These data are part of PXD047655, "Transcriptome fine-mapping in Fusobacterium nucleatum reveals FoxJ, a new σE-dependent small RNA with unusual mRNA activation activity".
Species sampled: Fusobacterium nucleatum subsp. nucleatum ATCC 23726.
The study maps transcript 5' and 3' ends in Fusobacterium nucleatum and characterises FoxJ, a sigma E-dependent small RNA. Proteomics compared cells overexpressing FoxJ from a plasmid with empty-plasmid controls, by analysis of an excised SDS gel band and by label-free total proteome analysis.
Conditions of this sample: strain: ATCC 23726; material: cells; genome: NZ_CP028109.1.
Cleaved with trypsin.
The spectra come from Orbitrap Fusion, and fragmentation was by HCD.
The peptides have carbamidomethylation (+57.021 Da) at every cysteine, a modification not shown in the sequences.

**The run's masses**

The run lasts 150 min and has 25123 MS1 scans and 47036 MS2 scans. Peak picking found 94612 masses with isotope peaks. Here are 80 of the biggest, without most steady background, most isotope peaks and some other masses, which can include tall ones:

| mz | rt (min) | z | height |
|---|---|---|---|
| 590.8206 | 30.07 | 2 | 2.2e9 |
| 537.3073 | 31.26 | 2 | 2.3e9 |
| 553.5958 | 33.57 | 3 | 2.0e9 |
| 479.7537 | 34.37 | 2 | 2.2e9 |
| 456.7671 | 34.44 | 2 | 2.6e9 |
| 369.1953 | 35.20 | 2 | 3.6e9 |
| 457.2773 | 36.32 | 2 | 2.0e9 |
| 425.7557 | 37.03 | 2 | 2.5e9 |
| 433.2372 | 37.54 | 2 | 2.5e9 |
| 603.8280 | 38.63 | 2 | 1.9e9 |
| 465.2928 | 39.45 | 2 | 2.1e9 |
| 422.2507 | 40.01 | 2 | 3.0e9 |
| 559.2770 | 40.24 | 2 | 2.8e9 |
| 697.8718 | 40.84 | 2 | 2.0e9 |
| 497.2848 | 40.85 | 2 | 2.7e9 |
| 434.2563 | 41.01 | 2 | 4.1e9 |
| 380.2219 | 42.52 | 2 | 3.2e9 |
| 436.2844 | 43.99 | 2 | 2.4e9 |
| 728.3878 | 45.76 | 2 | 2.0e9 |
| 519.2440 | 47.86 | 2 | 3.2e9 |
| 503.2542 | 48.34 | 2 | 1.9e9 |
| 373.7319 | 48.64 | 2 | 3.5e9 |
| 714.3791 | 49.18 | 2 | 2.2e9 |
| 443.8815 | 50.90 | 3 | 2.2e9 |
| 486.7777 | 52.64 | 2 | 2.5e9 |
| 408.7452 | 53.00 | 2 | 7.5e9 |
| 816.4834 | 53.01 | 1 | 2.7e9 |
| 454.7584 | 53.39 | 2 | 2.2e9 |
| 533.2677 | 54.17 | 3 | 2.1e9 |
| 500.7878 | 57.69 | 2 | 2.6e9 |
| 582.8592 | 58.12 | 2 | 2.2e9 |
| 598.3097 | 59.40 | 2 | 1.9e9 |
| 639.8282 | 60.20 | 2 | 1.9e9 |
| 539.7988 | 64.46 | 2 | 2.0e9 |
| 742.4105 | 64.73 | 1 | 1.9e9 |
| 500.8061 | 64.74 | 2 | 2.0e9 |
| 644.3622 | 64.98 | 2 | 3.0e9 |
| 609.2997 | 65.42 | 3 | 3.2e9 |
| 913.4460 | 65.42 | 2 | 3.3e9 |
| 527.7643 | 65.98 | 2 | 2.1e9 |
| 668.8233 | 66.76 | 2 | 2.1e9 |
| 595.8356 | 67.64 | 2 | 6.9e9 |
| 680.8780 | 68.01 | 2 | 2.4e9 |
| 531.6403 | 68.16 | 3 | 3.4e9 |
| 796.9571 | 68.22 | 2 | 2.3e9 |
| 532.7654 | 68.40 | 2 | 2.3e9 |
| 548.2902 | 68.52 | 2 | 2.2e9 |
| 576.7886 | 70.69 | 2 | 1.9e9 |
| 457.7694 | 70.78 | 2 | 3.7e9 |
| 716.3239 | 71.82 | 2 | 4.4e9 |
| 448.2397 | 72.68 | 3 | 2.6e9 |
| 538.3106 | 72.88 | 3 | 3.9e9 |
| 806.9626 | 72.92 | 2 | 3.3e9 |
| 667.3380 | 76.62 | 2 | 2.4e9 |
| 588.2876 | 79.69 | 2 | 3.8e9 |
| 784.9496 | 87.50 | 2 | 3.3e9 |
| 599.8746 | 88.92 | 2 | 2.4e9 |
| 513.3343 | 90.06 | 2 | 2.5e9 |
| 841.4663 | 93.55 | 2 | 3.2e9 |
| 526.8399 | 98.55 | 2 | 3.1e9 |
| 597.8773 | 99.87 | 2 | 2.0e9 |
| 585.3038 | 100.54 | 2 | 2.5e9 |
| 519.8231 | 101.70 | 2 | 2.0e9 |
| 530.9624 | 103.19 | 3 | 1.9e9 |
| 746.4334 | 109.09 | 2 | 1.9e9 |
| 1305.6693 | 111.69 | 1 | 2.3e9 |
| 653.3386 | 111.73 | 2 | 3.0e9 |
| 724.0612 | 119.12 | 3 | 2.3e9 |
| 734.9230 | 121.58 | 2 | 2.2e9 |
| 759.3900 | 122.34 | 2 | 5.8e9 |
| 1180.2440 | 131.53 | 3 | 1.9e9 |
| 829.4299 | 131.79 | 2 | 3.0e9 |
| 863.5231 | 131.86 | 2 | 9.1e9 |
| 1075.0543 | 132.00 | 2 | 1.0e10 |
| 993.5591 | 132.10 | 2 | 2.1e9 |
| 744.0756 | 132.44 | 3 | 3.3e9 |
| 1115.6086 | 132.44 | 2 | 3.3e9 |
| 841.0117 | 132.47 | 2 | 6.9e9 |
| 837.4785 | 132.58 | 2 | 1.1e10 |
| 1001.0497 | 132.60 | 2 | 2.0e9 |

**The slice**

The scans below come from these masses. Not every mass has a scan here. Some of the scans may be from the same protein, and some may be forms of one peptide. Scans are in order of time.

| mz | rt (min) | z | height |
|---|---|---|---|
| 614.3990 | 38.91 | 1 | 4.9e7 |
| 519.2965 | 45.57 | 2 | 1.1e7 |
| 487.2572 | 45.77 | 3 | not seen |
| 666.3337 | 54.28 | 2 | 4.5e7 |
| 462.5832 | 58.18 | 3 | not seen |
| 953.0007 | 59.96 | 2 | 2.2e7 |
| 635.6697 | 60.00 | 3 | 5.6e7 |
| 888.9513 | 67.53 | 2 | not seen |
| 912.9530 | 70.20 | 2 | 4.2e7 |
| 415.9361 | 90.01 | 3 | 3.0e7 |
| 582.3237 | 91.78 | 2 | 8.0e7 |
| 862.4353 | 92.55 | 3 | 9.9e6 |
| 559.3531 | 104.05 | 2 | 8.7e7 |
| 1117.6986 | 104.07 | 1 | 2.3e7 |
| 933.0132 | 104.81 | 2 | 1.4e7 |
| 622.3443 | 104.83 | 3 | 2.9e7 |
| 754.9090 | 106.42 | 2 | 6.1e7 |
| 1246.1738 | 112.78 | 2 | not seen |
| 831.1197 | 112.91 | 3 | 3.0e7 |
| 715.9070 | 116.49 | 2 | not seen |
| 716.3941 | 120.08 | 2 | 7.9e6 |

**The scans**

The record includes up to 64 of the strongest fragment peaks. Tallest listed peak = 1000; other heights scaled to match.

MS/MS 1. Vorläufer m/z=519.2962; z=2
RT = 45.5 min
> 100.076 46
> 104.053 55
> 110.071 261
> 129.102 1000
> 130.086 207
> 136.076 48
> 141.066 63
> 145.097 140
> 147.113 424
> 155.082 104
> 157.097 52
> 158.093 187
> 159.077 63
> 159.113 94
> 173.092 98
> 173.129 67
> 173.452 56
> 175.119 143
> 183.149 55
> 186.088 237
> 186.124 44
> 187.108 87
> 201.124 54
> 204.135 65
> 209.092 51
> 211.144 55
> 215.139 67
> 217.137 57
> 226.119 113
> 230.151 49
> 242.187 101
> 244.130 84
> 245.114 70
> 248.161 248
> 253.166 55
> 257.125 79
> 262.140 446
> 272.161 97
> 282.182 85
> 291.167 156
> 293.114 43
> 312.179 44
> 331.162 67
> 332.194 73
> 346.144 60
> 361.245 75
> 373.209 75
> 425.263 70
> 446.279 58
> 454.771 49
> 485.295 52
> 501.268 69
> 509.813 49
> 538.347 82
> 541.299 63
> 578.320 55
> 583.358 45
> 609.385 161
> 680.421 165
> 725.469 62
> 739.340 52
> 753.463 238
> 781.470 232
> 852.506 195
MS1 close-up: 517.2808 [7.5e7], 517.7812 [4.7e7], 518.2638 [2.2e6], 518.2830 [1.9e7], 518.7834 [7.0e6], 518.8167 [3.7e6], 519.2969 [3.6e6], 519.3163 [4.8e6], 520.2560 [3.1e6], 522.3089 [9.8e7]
Ions assigned:
  175.119 y1 +R
  312.179 y2 +H
  425.263 y3 +I
  538.347 y4 +L
  609.385 y5 +A
  680.421 y6 +A
  781.470 y7 +T
  852.506 y8 +A
  186.088 b2 +NA
  257.125 b3 +A
  158.093 a2
  226.119 internal AAT-H2O
  244.130 internal AAT
  110.071 imm. H
Peptide candidates:
- NAATAALIHR (confidence 99%)

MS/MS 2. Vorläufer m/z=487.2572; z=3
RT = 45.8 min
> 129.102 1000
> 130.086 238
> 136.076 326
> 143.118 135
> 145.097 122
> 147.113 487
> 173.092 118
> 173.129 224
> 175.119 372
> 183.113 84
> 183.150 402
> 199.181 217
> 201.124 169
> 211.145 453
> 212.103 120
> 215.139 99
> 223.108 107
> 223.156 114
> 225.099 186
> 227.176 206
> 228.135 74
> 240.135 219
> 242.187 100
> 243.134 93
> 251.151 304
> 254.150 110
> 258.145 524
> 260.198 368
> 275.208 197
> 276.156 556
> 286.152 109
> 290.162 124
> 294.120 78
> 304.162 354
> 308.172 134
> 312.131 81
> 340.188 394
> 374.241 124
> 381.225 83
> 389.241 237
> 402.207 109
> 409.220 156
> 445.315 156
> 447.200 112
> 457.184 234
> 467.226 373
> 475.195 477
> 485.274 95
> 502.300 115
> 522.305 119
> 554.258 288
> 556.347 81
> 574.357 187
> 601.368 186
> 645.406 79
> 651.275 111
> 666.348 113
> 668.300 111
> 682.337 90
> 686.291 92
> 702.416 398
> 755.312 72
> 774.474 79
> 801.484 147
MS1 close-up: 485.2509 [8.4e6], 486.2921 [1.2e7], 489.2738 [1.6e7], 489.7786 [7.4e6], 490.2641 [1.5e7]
Ions assigned:
  147.113 y1 +K
  275.208 y2 +K
  445.315 y4 +GL
  574.357 y5 +E
  774.474 y7 +SL
  225.099 b2 +HS
  312.131 b3 +S
  475.195 b4 +Y
  686.291 b6 +PN
  129.102 y1-H2O
  130.086 y1-NH3
  556.347 y5-H2O
  294.120 b3-H2O
  457.184 b4-H2O
  755.312 b7-H2O
  447.200 a4
  136.076 imm. Y
Peptide candidates:
- HSSYPNSLEGLKK (confidence 99%)

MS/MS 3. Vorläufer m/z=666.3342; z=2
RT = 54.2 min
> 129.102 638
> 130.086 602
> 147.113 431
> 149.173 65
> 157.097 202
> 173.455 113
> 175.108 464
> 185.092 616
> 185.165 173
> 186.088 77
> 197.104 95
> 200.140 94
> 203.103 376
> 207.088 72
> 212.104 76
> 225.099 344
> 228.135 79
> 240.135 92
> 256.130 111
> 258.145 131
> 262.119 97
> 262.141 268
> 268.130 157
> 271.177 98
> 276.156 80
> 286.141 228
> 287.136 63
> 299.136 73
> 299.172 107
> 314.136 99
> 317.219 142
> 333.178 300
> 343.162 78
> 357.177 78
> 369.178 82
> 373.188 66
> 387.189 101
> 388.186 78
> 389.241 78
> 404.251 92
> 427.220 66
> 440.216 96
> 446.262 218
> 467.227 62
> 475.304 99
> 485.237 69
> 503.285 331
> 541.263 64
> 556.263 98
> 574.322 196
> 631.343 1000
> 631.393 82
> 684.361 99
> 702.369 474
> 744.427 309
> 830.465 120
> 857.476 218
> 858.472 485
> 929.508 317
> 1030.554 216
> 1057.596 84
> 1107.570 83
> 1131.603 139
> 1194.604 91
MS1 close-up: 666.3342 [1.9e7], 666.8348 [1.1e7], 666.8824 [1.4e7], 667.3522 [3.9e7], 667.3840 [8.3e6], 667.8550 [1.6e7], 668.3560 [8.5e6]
Compared with scan 2, this peptide measures about 128.10 Da lighter. Shared peaks include that scan's b2 and y1. Shifted by that mass: that scan's y4 to 317.219 (y3 here), y5 to 446.262 (y4 here).
Ions assigned:
  147.113 y1 +K
  317.219 y3 +GL
  446.262 y4 +E
  857.476 y8
  1107.570 y10 +SY
  1194.604 y11 +S
  225.099 b2 +HS
  129.102 y1-H2O
  130.086 y1-NH3
  207.088 b2-H2O
  197.104 a2
Peptide candidates:
- HSSYPNSLEGLK (confidence 99%)
Probable second peptide in the scan: KFNLKPTDLEK, charge 2, m/z 666.88; its peaks: y2 276.156, y3 389.241, b5 631.393, y6 702.369, y7 830.465, y9 1057.596

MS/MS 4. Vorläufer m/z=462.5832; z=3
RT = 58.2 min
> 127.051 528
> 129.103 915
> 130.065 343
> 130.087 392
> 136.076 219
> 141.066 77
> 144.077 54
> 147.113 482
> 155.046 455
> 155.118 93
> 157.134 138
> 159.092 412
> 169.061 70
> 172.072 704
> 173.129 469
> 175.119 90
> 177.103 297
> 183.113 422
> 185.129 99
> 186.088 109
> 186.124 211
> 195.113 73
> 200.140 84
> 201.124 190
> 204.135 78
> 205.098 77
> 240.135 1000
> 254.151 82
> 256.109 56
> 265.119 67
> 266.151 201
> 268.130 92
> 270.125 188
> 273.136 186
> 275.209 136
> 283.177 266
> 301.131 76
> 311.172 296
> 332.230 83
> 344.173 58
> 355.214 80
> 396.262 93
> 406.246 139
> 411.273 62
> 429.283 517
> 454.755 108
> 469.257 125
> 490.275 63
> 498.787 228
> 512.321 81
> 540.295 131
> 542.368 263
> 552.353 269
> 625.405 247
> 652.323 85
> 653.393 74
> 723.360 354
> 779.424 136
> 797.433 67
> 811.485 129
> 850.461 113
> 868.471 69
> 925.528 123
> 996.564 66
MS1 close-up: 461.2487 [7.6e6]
Ions assigned: none
Peptide candidates: unknown

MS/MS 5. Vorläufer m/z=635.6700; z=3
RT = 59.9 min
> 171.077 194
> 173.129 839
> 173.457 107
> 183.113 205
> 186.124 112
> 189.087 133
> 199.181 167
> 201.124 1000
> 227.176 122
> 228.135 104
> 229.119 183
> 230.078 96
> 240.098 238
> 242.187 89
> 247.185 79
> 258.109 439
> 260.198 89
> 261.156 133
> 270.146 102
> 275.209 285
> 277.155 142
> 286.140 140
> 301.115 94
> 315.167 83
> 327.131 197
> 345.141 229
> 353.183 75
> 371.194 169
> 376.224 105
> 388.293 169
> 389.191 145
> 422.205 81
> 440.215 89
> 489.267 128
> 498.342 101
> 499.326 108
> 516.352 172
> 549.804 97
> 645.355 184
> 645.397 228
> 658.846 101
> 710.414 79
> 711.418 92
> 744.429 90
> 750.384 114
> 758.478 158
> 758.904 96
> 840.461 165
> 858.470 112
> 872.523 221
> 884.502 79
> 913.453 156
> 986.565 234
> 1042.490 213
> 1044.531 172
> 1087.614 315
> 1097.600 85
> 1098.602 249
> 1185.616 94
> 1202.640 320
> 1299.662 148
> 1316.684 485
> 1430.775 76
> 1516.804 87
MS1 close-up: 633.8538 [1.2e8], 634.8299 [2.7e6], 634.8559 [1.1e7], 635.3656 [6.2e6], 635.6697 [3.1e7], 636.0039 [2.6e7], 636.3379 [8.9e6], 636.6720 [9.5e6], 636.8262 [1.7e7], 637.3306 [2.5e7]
Ions assigned:
  275.209 y2 +KK
  388.293 y3 +L
  516.352 y4 +Q
  645.397 y5 +E
  758.478 y6 +L
  872.523 y7 +N
  986.565 y8 +N
  1087.614 y9 +T
  1202.640 y10 +D
  1316.684 y11 +N
  658.846 y11²⁺
  1516.804 y13 +SL
  758.904 y13²⁺
  201.124 b2 +IS
  498.342 y4-H2O
  499.326 y4-NH3
  1185.616 y10-NH3
  1299.662 y11-NH3
  750.384 y13-NH3²⁺
  183.113 b2-H2O
  270.146 b3-H2O
  371.194 b4-H2O
  173.129 a2
  171.077 internal ST-H2O
  189.087 internal ST
  228.135 internal LN
  230.078 internal ND
  240.098 internal EQ-H2O
  242.187 internal LK
  258.109 internal EQ
  315.167 internal SLN
Peptide candidates:
- ISSTSLNDTNNLEQLKK (confidence 99%)

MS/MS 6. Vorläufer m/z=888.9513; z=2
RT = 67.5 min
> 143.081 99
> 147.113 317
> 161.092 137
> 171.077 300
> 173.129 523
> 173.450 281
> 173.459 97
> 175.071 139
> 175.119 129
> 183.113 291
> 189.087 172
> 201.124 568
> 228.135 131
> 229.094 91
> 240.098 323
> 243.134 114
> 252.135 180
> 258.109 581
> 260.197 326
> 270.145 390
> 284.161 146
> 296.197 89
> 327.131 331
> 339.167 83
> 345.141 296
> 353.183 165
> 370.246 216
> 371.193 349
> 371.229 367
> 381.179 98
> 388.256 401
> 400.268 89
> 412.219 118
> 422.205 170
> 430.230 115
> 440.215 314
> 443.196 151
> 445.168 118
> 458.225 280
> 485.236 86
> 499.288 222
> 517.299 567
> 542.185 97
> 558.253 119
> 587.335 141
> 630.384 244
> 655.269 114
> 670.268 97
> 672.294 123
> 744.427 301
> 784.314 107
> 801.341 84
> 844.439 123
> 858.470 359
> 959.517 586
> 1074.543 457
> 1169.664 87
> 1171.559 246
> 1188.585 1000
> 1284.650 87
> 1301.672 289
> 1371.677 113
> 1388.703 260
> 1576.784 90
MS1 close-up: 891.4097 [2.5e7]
Relative to scan 5, this peptide measures about 128.10 Da lighter. The peaks in common include scan 5's b2. Shifted by that mass: that scan's y2 to 147.113 (y1 here), y3 to 260.197 (y2 here), y4 to 388.256 (y3 here), y5 to 517.299 (y4 here), y6 to 630.384 (y5 here).
Ions assigned:
  147.113 y1 +K
  260.197 y2 +L
  388.256 y3 +Q
  517.299 y4 +E
  630.384 y5 +L
  744.427 y6 +N
  858.470 y7 +N
  959.517 y8 +T
  1074.543 y9 +D
  1188.585 y10 +N
  1301.672 y11 +L
  1388.703 y12 +S
  1576.784 y14 +ST
  201.124 b2 +IS
  370.246 y3-H2O
  371.229 y3-NH3
  499.288 y4-H2O
  1171.559 y10-NH3
  1284.650 y11-NH3
  1371.677 y12-NH3
  183.113 b2-H2O
  270.145 b3-H2O
  371.193 b4-H2O
  458.225 b5-H2O
  173.129 a2
  161.092 internal ST-CO
  171.077 internal ST-H2O
  175.071 internal SS
  189.087 internal ST
  228.135 internal LN
  229.094 internal NN
  240.098 internal EQ-H2O
  243.134 internal LE
  258.109 internal EQ
  445.168 internal NDTN
  485.236 internal NLEQ
Peptide candidates:
- ISSTSLNDTNNLEQLK (confidence 99%)

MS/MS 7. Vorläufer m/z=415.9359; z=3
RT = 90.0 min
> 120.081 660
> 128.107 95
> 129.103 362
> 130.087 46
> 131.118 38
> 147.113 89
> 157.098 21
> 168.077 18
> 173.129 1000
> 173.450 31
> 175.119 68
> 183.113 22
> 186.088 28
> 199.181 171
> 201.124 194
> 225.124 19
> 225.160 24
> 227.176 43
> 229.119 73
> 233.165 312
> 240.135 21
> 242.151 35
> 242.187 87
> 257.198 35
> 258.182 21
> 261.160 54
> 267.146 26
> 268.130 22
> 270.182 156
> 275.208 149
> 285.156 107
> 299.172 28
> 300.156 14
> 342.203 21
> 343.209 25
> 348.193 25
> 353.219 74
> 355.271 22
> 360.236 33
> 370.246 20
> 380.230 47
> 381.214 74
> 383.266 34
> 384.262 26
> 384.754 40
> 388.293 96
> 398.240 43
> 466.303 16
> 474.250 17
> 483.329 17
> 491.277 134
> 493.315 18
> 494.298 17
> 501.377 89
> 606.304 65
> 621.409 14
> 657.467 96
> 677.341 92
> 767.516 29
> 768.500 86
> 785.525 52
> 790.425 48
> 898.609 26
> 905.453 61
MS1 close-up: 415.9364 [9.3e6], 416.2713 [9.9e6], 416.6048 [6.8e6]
Ions assigned:
  147.113 y1 +K
  275.208 y2 +K
  388.293 y3 +L
  501.377 y4 +L
  657.467 y6 +GV
  785.525 y7 +Q
  898.609 y8 +L
  201.124 b2 +SI
  348.193 b3 +F
  129.103 y1-H2O
  130.087 y1-NH3
  257.198 y2-H2O
  258.182 y2-NH3
  768.500 y7-NH3
  384.754 y7-NH3²⁺
  183.113 b2-H2O
  173.129 a2
  157.098 internal GV
  186.088 internal QG
  233.165 internal IF-CO
  242.151 internal LQ
  242.187 internal LK
  261.160 internal IF
  270.182 internal GVL
  285.156 internal QGV
  299.172 internal LQG
  355.271 internal LLK
  383.266 internal GVLL
  398.240 internal LQGV
  120.081 imm. F
Peptide candidates:
- SIFLQGVLLKK (confidence 99%)
Probable second peptide in the scan: LLIDLADMGKR, charge 3, m/z 415.57; its peaks: y1 175.119, b2 227.176, y3 360.236, y4 491.277, y5 606.304, y6 677.341, y7 790.425, y8 905.453

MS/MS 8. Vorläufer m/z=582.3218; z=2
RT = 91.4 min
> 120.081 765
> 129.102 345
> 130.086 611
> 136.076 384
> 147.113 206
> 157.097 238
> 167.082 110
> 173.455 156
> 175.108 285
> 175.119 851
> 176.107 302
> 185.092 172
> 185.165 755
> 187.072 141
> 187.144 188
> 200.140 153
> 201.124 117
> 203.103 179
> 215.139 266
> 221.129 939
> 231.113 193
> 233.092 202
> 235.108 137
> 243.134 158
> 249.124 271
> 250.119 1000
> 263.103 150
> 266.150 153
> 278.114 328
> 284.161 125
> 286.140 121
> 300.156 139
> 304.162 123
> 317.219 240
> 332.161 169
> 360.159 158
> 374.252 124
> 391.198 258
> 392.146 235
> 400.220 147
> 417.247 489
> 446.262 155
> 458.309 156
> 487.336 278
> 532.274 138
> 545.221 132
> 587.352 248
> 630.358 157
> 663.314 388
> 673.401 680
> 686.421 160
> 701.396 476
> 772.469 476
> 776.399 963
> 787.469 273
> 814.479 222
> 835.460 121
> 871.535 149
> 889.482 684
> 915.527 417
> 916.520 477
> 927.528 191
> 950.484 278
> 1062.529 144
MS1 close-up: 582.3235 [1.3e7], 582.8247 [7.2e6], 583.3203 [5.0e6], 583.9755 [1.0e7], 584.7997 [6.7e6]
Ions assigned:
  175.119 y1 +R
  304.162 y2 +E
  417.247 y3 +I
  630.358 y5 +NV
  701.396 y6 +A
  814.479 y7 +I
  915.527 y8 +T
  249.124 b2 +TF
  400.220 y3-NH3
  231.113 b2-H2O
  332.161 b3-H2O
  221.129 a2
  120.081 imm. F
Peptide candidates:
- TFTIANVIER (confidence 90%)
Probable second peptide in the scan: VIDFEIEGIK, charge 2, m/z 581.82; its peaks: y1 147.113, y3 317.219, y4 446.262, y7 835.460, y8 950.484

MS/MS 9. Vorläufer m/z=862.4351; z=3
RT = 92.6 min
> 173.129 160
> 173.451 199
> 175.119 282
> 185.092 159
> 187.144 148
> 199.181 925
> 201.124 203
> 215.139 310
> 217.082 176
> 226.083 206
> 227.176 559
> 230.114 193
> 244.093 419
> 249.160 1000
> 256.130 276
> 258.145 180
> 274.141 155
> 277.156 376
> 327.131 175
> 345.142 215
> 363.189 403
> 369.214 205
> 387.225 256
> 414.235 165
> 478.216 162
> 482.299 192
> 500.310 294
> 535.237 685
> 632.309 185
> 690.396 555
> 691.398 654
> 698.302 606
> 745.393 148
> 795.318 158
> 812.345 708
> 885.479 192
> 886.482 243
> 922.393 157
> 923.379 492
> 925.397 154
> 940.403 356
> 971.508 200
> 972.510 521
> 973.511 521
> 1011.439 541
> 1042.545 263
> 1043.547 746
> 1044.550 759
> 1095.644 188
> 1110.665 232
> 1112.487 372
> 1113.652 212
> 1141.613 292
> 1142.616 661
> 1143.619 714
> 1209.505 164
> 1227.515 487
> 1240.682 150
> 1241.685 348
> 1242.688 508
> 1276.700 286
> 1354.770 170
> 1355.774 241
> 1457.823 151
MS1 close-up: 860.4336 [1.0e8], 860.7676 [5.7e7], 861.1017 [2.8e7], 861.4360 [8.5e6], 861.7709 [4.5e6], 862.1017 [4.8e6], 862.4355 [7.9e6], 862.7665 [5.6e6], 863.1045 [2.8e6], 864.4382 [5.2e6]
Ions assigned:
  363.189 y3 +SEK
  478.216 y4 +D
  535.237 y5 +G
  698.302 y6 +Y
  812.345 y7 +N
  940.403 y8 +Q
  1011.439 y9 +A
  1112.487 y10 +T
  1227.515 y11 +D
  227.176 b2 +IL
  500.310 b5 +TTA
  1113.652 b11
  258.145 y2-H2O
  795.318 y7-NH3
  923.379 y8-NH3
  1209.505 y11-H2O
  482.299 b5-H2O
  1095.644 b11-H2O
  199.181 a2
  256.130 internal TTA-H2O
  274.141 internal TTA
  387.225 internal LTTA
  414.235 internal LKN[Deamidated]G
Peptide candidates:
- ILTTALKN[Deamidated]GISMLDTAQNYGDSEK via the M+1 peak (confidence 90%)

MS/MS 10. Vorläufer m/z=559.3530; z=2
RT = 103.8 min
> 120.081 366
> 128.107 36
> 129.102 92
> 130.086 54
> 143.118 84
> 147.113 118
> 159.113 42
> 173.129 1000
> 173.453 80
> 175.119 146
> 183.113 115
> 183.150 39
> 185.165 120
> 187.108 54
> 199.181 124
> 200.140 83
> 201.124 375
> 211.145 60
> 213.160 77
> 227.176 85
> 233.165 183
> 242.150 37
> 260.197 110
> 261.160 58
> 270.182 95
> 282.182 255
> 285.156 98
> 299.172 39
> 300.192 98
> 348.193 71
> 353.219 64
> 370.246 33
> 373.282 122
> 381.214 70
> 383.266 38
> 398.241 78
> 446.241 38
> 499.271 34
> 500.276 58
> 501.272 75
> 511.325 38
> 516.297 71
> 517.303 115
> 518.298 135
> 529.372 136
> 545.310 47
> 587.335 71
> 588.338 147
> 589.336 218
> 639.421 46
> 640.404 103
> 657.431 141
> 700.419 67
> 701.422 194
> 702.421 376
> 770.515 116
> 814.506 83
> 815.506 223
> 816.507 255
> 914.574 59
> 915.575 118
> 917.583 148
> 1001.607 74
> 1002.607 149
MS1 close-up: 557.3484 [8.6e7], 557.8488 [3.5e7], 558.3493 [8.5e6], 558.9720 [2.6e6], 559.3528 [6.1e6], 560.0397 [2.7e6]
Against scan 7, this peptide measures about 128.09 Da lighter. The peaks in common include that scan's b2, b3 and y1. Moved by the same mass: that scan's y3 to 260.197 (y2 here), y4 to 373.282 (y3 here), y6 to 529.372 (y5 here), y7 to 657.431 (y6 here), y8 to 770.515 (y7 here).
Ions assigned:
  147.113 y1 +K
  260.197 y2 +L
  373.282 y3 +L
  529.372 y5 +GV
  657.431 y6 +Q
  770.515 y7 +L
  917.583 y8 +F
  201.124 b2 +SI
  348.193 b3 +F
  589.336 b5 +LQ
  129.102 y1-H2O
  130.086 y1-NH3
  640.404 y6-NH3
  183.113 b2-H2O
  173.129 a2
  185.165 internal VL-CO
  199.181 internal LL-CO
  213.160 internal VL
  227.176 internal LL
  233.165 internal IF-CO
  242.150 internal LQ
  261.160 internal IF
  270.182 internal GVL
  285.156 internal QGV
  299.172 internal LQG
  383.266 internal GVLL
  398.241 internal LQGV
  446.241 internal FLQG
  120.081 imm. F
Peptide candidates:
- SIFLQGVLLK (confidence 99%)

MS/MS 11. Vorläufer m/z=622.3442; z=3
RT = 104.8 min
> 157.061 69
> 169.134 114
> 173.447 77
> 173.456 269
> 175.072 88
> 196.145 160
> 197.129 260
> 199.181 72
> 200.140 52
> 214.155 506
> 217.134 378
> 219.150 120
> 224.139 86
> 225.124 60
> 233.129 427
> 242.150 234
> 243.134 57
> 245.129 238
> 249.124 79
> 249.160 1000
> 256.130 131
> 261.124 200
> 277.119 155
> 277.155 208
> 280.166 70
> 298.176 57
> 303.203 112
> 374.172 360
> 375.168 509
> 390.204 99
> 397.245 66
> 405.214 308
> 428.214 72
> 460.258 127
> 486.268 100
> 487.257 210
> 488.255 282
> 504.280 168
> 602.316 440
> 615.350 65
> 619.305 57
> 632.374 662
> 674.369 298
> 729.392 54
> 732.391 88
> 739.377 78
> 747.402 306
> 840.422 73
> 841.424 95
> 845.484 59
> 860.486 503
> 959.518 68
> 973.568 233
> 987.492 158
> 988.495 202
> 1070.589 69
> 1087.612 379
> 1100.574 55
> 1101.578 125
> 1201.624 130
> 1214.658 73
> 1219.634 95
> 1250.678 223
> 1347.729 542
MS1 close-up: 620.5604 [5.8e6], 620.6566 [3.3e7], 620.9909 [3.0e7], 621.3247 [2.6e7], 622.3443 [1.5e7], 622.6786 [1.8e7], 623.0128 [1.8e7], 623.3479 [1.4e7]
Ions assigned:
  632.374 y5
  747.402 y6 +D
  860.486 y7 +L
  973.568 y8 +I
  1087.612 y9 +N
  1250.678 y10 +Y
  1347.729 y11 +P
  674.369 y11²⁺
  277.155 b2 +YI
  405.214 b3 +Q
  615.350 b5 +IP
  729.392 y6-H2O
  1070.589 y9-NH3
  249.160 a2
  214.155 internal IQ-CO
  233.129 internal PY-CO
  242.150 internal IQ
  261.124 internal PY
  375.168 internal PYN
  486.268 internal LDTR
  488.255 internal IPYN
  504.280 internal YNIL
Peptide candidates:
- YIQIPYNILDTRLDK (confidence 99%)

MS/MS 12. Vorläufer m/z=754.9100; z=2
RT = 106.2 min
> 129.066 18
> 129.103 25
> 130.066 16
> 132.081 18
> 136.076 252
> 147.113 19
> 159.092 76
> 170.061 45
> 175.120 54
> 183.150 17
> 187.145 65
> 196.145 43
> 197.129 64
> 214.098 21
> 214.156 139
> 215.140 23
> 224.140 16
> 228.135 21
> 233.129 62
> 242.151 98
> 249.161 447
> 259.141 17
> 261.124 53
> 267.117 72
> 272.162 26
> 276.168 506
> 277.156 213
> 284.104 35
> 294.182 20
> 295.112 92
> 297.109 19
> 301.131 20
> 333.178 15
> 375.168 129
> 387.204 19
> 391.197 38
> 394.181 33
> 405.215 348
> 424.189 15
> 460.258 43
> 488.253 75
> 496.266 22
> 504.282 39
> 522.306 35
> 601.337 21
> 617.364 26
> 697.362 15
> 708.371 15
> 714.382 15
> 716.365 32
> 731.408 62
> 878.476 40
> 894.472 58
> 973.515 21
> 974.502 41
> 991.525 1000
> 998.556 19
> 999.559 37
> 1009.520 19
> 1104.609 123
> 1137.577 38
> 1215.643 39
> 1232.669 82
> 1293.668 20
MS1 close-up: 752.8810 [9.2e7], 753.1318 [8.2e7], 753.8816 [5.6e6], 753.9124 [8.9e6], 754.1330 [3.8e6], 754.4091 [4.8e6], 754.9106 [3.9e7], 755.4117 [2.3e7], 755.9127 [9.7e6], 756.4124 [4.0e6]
Compared with scan 11, this peptide measures about 356.21 Da lighter. Shared peaks include scan 11's b2 and b3. Moved by the same mass: scan 11's y5 to 276.168 (y2 here), y6 to 391.197 (y3 here), y7 to 504.282 (y4 here), y8 to 617.364 (y5 here), y9 to 731.408 (y6 here).
Ions assigned:
  175.120 y1 +R
  276.168 y2 +T
  391.197 y3 +D
  504.282 y4 +L
  617.364 y5 +I
  731.408 y6 +N
  894.472 y7 +Y
  991.525 y8 +P
  496.266 y8²⁺
  1104.609 y9 +I
  1232.669 y10 +Q
  277.156 b2 +YI
  405.215 b3 +Q
  714.382 y6-NH3
  973.515 y8-H2O
  974.502 y8-NH3
  387.204 b3-H2O
  1215.643 b10-H2O
  249.161 a2
  214.156 internal IQ-CO
  228.135 internal NI
  233.129 internal PY-CO
  242.151 internal IQ
  261.124 internal PY
  375.168 internal PYN
  488.253 internal IPYN
  601.337 internal PYNIL
  716.365 internal PYNILD
  136.076 imm. Y
Peptide candidates:
- YIQIPYNILDTR (confidence 99%)

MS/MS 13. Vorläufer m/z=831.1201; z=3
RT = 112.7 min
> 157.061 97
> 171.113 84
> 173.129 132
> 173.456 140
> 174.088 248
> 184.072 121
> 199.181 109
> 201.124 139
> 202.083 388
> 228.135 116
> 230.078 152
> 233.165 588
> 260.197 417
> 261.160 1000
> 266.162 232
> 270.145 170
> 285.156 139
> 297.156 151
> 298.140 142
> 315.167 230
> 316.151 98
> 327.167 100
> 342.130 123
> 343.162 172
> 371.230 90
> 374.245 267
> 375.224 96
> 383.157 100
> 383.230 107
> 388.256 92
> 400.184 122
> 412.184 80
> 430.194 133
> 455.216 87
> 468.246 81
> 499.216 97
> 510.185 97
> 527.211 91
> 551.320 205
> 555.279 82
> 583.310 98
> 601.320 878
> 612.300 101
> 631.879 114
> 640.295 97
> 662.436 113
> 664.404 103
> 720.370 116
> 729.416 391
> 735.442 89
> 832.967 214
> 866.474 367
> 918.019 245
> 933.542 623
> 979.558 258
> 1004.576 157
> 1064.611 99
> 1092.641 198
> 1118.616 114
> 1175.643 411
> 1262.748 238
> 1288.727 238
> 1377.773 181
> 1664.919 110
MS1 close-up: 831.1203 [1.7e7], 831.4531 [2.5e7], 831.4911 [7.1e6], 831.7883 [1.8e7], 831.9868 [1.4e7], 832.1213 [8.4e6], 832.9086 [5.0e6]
Ions assigned:
  260.197 y2 +LK
  375.224 y3 +D
  601.320 y5 +PE
  729.416 y6 +K
  866.474 y7 +H
  979.558 y8 +L
  1092.641 y9 +L
  1262.748 y11 +GL
  631.879 y11²⁺
  1377.773 y12 +D
  1664.919 y15 +SSL
  832.967 y15²⁺
  918.019 y17²⁺ +GI
  202.083 b2 +NS
  315.167 b3 +L
  430.194 b4 +D
  583.310 y5-H2O
  184.072 b2-H2O
  297.156 b3-H2O
  298.140 b3-NH3
  412.184 b4-H2O
  527.211 b5-NH3
  640.295 b6-NH3
  174.088 a2
  171.113 internal LG
  173.129 internal SL-CO
  201.124 internal SL
  228.135 internal NL
  230.078 internal DN
  266.162 internal HK
  285.156 internal NLG
  316.151 internal SLD
  342.130 internal PED
  343.162 internal LDN
  371.230 internal LGIS
  400.184 internal DNLG
  455.216 internal PEDL
Peptide candidates:
- NSLDNLGISSLDGLLLHKPEDLK (confidence 99%)
Probable second peptide in the scan: IFILGNAPTALYQLK, charge 2, m/z 831.49; its peaks: b2 261.160, b3 374.245, y3 388.256, y4 551.320, y5 664.404, y6 735.442, y8 933.542, y9 1004.576, y10 1118.616, y11 1175.643, y12 1288.727

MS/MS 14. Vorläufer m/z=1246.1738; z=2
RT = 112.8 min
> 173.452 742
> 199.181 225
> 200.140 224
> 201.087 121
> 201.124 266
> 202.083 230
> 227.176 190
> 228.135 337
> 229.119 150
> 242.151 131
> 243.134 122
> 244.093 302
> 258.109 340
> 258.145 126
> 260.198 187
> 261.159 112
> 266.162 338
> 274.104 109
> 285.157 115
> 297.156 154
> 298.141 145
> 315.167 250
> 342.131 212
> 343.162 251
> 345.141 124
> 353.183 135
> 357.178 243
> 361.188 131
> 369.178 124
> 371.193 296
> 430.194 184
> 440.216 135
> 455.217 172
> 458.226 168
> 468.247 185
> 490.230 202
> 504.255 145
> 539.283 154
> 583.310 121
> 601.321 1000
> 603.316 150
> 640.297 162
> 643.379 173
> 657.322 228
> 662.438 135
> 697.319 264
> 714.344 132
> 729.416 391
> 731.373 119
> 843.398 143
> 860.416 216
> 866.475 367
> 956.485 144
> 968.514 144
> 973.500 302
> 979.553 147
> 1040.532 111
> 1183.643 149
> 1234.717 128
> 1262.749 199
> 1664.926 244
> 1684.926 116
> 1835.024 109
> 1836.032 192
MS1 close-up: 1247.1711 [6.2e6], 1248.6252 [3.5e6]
The same neutral mass as scan 13, in a different charge state and at about the same time. The peaks in common include scan 13's b4, y2, y5, y6, y7, y8, y11 and y15.
Ions assigned:
  260.198 y2 +LK
  601.321 y5 +PED
  729.416 y6 +K
  866.475 y7 +H
  979.553 y8 +L
  1262.749 y11 +GLL
  1664.926 y15
  1835.024 y17 +GI
  202.083 b2 +NS
  315.167 b3 +L
  430.194 b4 +D
  657.322 b6 +NL
  714.344 b7 +G
  583.310 y5-H2O
  297.156 b3-H2O
  298.141 b3-NH3
  640.297 b6-NH3
  697.319 b7-NH3
  258.145 internal GIS
  285.157 internal NLG
  342.131 internal PED
  343.162 internal LDN
  455.217 internal PEDL
  1836.032 y17 isotope
Peptide candidates:
- NSLDNLGISSLDGLLLHKPEDLK (confidence 99%)

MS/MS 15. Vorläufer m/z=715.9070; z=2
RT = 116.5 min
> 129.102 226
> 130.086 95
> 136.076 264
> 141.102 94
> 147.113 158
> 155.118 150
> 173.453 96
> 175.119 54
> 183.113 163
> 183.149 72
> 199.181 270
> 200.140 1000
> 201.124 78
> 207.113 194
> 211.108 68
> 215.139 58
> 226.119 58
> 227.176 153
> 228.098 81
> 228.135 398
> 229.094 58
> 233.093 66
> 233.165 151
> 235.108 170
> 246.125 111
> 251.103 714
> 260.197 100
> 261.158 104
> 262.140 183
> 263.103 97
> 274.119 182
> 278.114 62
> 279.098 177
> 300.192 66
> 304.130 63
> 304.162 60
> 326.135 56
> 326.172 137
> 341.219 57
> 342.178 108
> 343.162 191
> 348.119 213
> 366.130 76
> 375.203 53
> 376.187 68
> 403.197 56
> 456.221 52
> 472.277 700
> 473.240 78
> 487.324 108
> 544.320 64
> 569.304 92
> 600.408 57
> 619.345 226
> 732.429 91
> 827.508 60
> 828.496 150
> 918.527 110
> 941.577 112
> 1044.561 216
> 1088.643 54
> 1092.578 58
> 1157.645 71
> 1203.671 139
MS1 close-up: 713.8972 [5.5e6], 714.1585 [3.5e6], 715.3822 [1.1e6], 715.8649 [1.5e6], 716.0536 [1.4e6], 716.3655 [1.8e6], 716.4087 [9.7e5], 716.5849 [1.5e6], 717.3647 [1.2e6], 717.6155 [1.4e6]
Ions assigned:
  147.113 y1 +K
  260.197 y2 +L
  487.324 y4 +NI
  600.408 y5 +L
  828.496 y7 +NN
  941.577 y8 +L
  1088.643 y9 +F
  1203.671 y10 +D
  228.135 b2 +NI
  343.162 b3 +D
  129.102 y1-H2O
  130.086 y1-NH3
  211.108 b2-NH3
  326.135 b3-NH3
  200.140 a2
  341.219 internal LNI
  342.178 internal LNN
  375.203 internal FLN
  376.187 internal IDF
  456.221 internal NNLN
Peptide candidates:
- NIDFLNNLNILK (confidence 99%)

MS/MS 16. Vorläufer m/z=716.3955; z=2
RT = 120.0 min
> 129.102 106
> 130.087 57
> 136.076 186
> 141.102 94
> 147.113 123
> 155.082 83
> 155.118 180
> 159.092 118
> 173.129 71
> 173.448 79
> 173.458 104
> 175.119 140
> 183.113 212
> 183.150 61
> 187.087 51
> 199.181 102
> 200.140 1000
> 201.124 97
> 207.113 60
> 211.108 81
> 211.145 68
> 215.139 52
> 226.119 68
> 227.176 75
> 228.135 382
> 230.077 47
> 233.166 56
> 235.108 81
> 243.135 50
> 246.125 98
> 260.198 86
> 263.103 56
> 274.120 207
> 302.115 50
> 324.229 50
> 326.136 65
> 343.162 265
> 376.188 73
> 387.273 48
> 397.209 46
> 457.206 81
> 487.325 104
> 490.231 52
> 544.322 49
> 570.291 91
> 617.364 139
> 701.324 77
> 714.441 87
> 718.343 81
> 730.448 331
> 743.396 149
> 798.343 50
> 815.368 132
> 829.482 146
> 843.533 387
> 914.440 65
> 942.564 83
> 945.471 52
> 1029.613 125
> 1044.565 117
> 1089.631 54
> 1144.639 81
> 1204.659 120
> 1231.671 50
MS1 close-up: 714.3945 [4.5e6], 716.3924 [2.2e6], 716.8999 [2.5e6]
Compared with scan 15, the neutral mass is about 0.98 Da heavier. The peaks in common include scan 15's b2, b3, y1, y2 and y4. Moved by the same mass: scan 15's y7 to 829.482, y8 to 942.564, y9 to 1089.631, y10 to 1204.659.
Ions assigned:
  147.113 y1 +K
  260.198 y2 +L
  487.325 y4 +NI
  829.482 y7 +N[Deamidated]NL
  942.564 y8 +L
  1089.631 y9 +F
  1204.659 y10 +D
  228.135 b2 +NI
  343.162 b3 +D
  490.231 b4 +F
  718.343 b6 +LN[Deamidated]
  945.471 b8 +NL
  129.102 y1-H2O
  130.087 y1-NH3
  211.108 b2-NH3
  326.136 b3-NH3
  200.140 a2
  376.188 internal IDF
  457.206 internal N[Deamidated]NLN
Peptide candidates:
- NIDFLN[Deamidated]NLNILK (confidence 95%)
- NIDFLNN[Deamidated]LNILK (confidence 5%)
Same sequence; the site is what is uncertain.

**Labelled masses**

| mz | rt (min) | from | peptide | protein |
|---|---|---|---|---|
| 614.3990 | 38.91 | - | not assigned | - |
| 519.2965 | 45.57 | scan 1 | NAATAALIHR | uvrB |
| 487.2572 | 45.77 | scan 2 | HSSYPNSLEGLKK | Oxidoreductase, aldo/keto reductase family protein (D5RFG2) |
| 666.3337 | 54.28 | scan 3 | HSSYPNSLEGLK | Oxidoreductase, aldo/keto reductase family protein (D5RFG2) |
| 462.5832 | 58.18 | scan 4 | not assigned | - |
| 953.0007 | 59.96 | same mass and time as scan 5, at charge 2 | ISSTSLNDTNNLEQLKK | Oxidoreductase, aldo/keto reductase family protein (D5RFG2) |
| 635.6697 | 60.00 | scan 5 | ISSTSLNDTNNLEQLKK | Oxidoreductase, aldo/keto reductase family protein (D5RFG2) |
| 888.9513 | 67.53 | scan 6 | ISSTSLNDTNNLEQLK | Oxidoreductase, aldo/keto reductase family protein (D5RFG2) |
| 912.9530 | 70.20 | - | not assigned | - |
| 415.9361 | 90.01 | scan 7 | SIFLQGVLLKK | Oxidoreductase, aldo/keto reductase family protein (D5RFG2) |
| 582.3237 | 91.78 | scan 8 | TFTIANVIER | uvrB |
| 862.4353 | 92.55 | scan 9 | ILTTALKN[Deamidated]GISMLDTAQNYGDSEK via the M+1 peak | Oxidoreductase, aldo/keto reductase family protein (D5RFG2) |
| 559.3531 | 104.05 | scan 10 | SIFLQGVLLK | Oxidoreductase, aldo/keto reductase family protein (D5RFG2) |
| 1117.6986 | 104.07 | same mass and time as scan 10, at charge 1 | SIFLQGVLLK | Oxidoreductase, aldo/keto reductase family protein (D5RFG2) |
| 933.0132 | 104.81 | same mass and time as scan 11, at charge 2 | YIQIPYNILDTRLDK | Oxidoreductase, aldo/keto reductase family protein (D5RFG2) |
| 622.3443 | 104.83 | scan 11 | YIQIPYNILDTRLDK | Oxidoreductase, aldo/keto reductase family protein (D5RFG2) |
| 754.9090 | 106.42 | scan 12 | YIQIPYNILDTR | Oxidoreductase, aldo/keto reductase family protein (D5RFG2) |
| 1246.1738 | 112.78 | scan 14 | NSLDNLGISSLDGLLLHKPEDLK | Oxidoreductase, aldo/keto reductase family protein (D5RFG2) |
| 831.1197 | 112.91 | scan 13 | NSLDNLGISSLDGLLLHKPEDLK | Oxidoreductase, aldo/keto reductase family protein (D5RFG2) |
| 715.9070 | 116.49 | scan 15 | NIDFLNNLNILK | Oxidoreductase, aldo/keto reductase family protein (D5RFG2) |
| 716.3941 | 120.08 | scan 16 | NIDFLN[Deamidated]NLNILK (site uncertain) | Oxidoreductase, aldo/keto reductase family protein (D5RFG2) |

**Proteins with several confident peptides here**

- Scans 1 and 8: 2 peptides of UvrABC system protein B (uvrB, Q8RGR2). These scans cover residues 47-56 and 125-134 of its 663 residues.
- Scans 2, 3, 5, 6, 7, 9, 10, 11, 12, 13, 14, 15 and 16: 11 peptides of Oxidoreductase, aldo/keto reductase family protein (HMPREF0397_1947, D5RFG2). These scans cover residues 29-52, 69-85, 89-123, 152-166 and 184-207 of its 290 residues.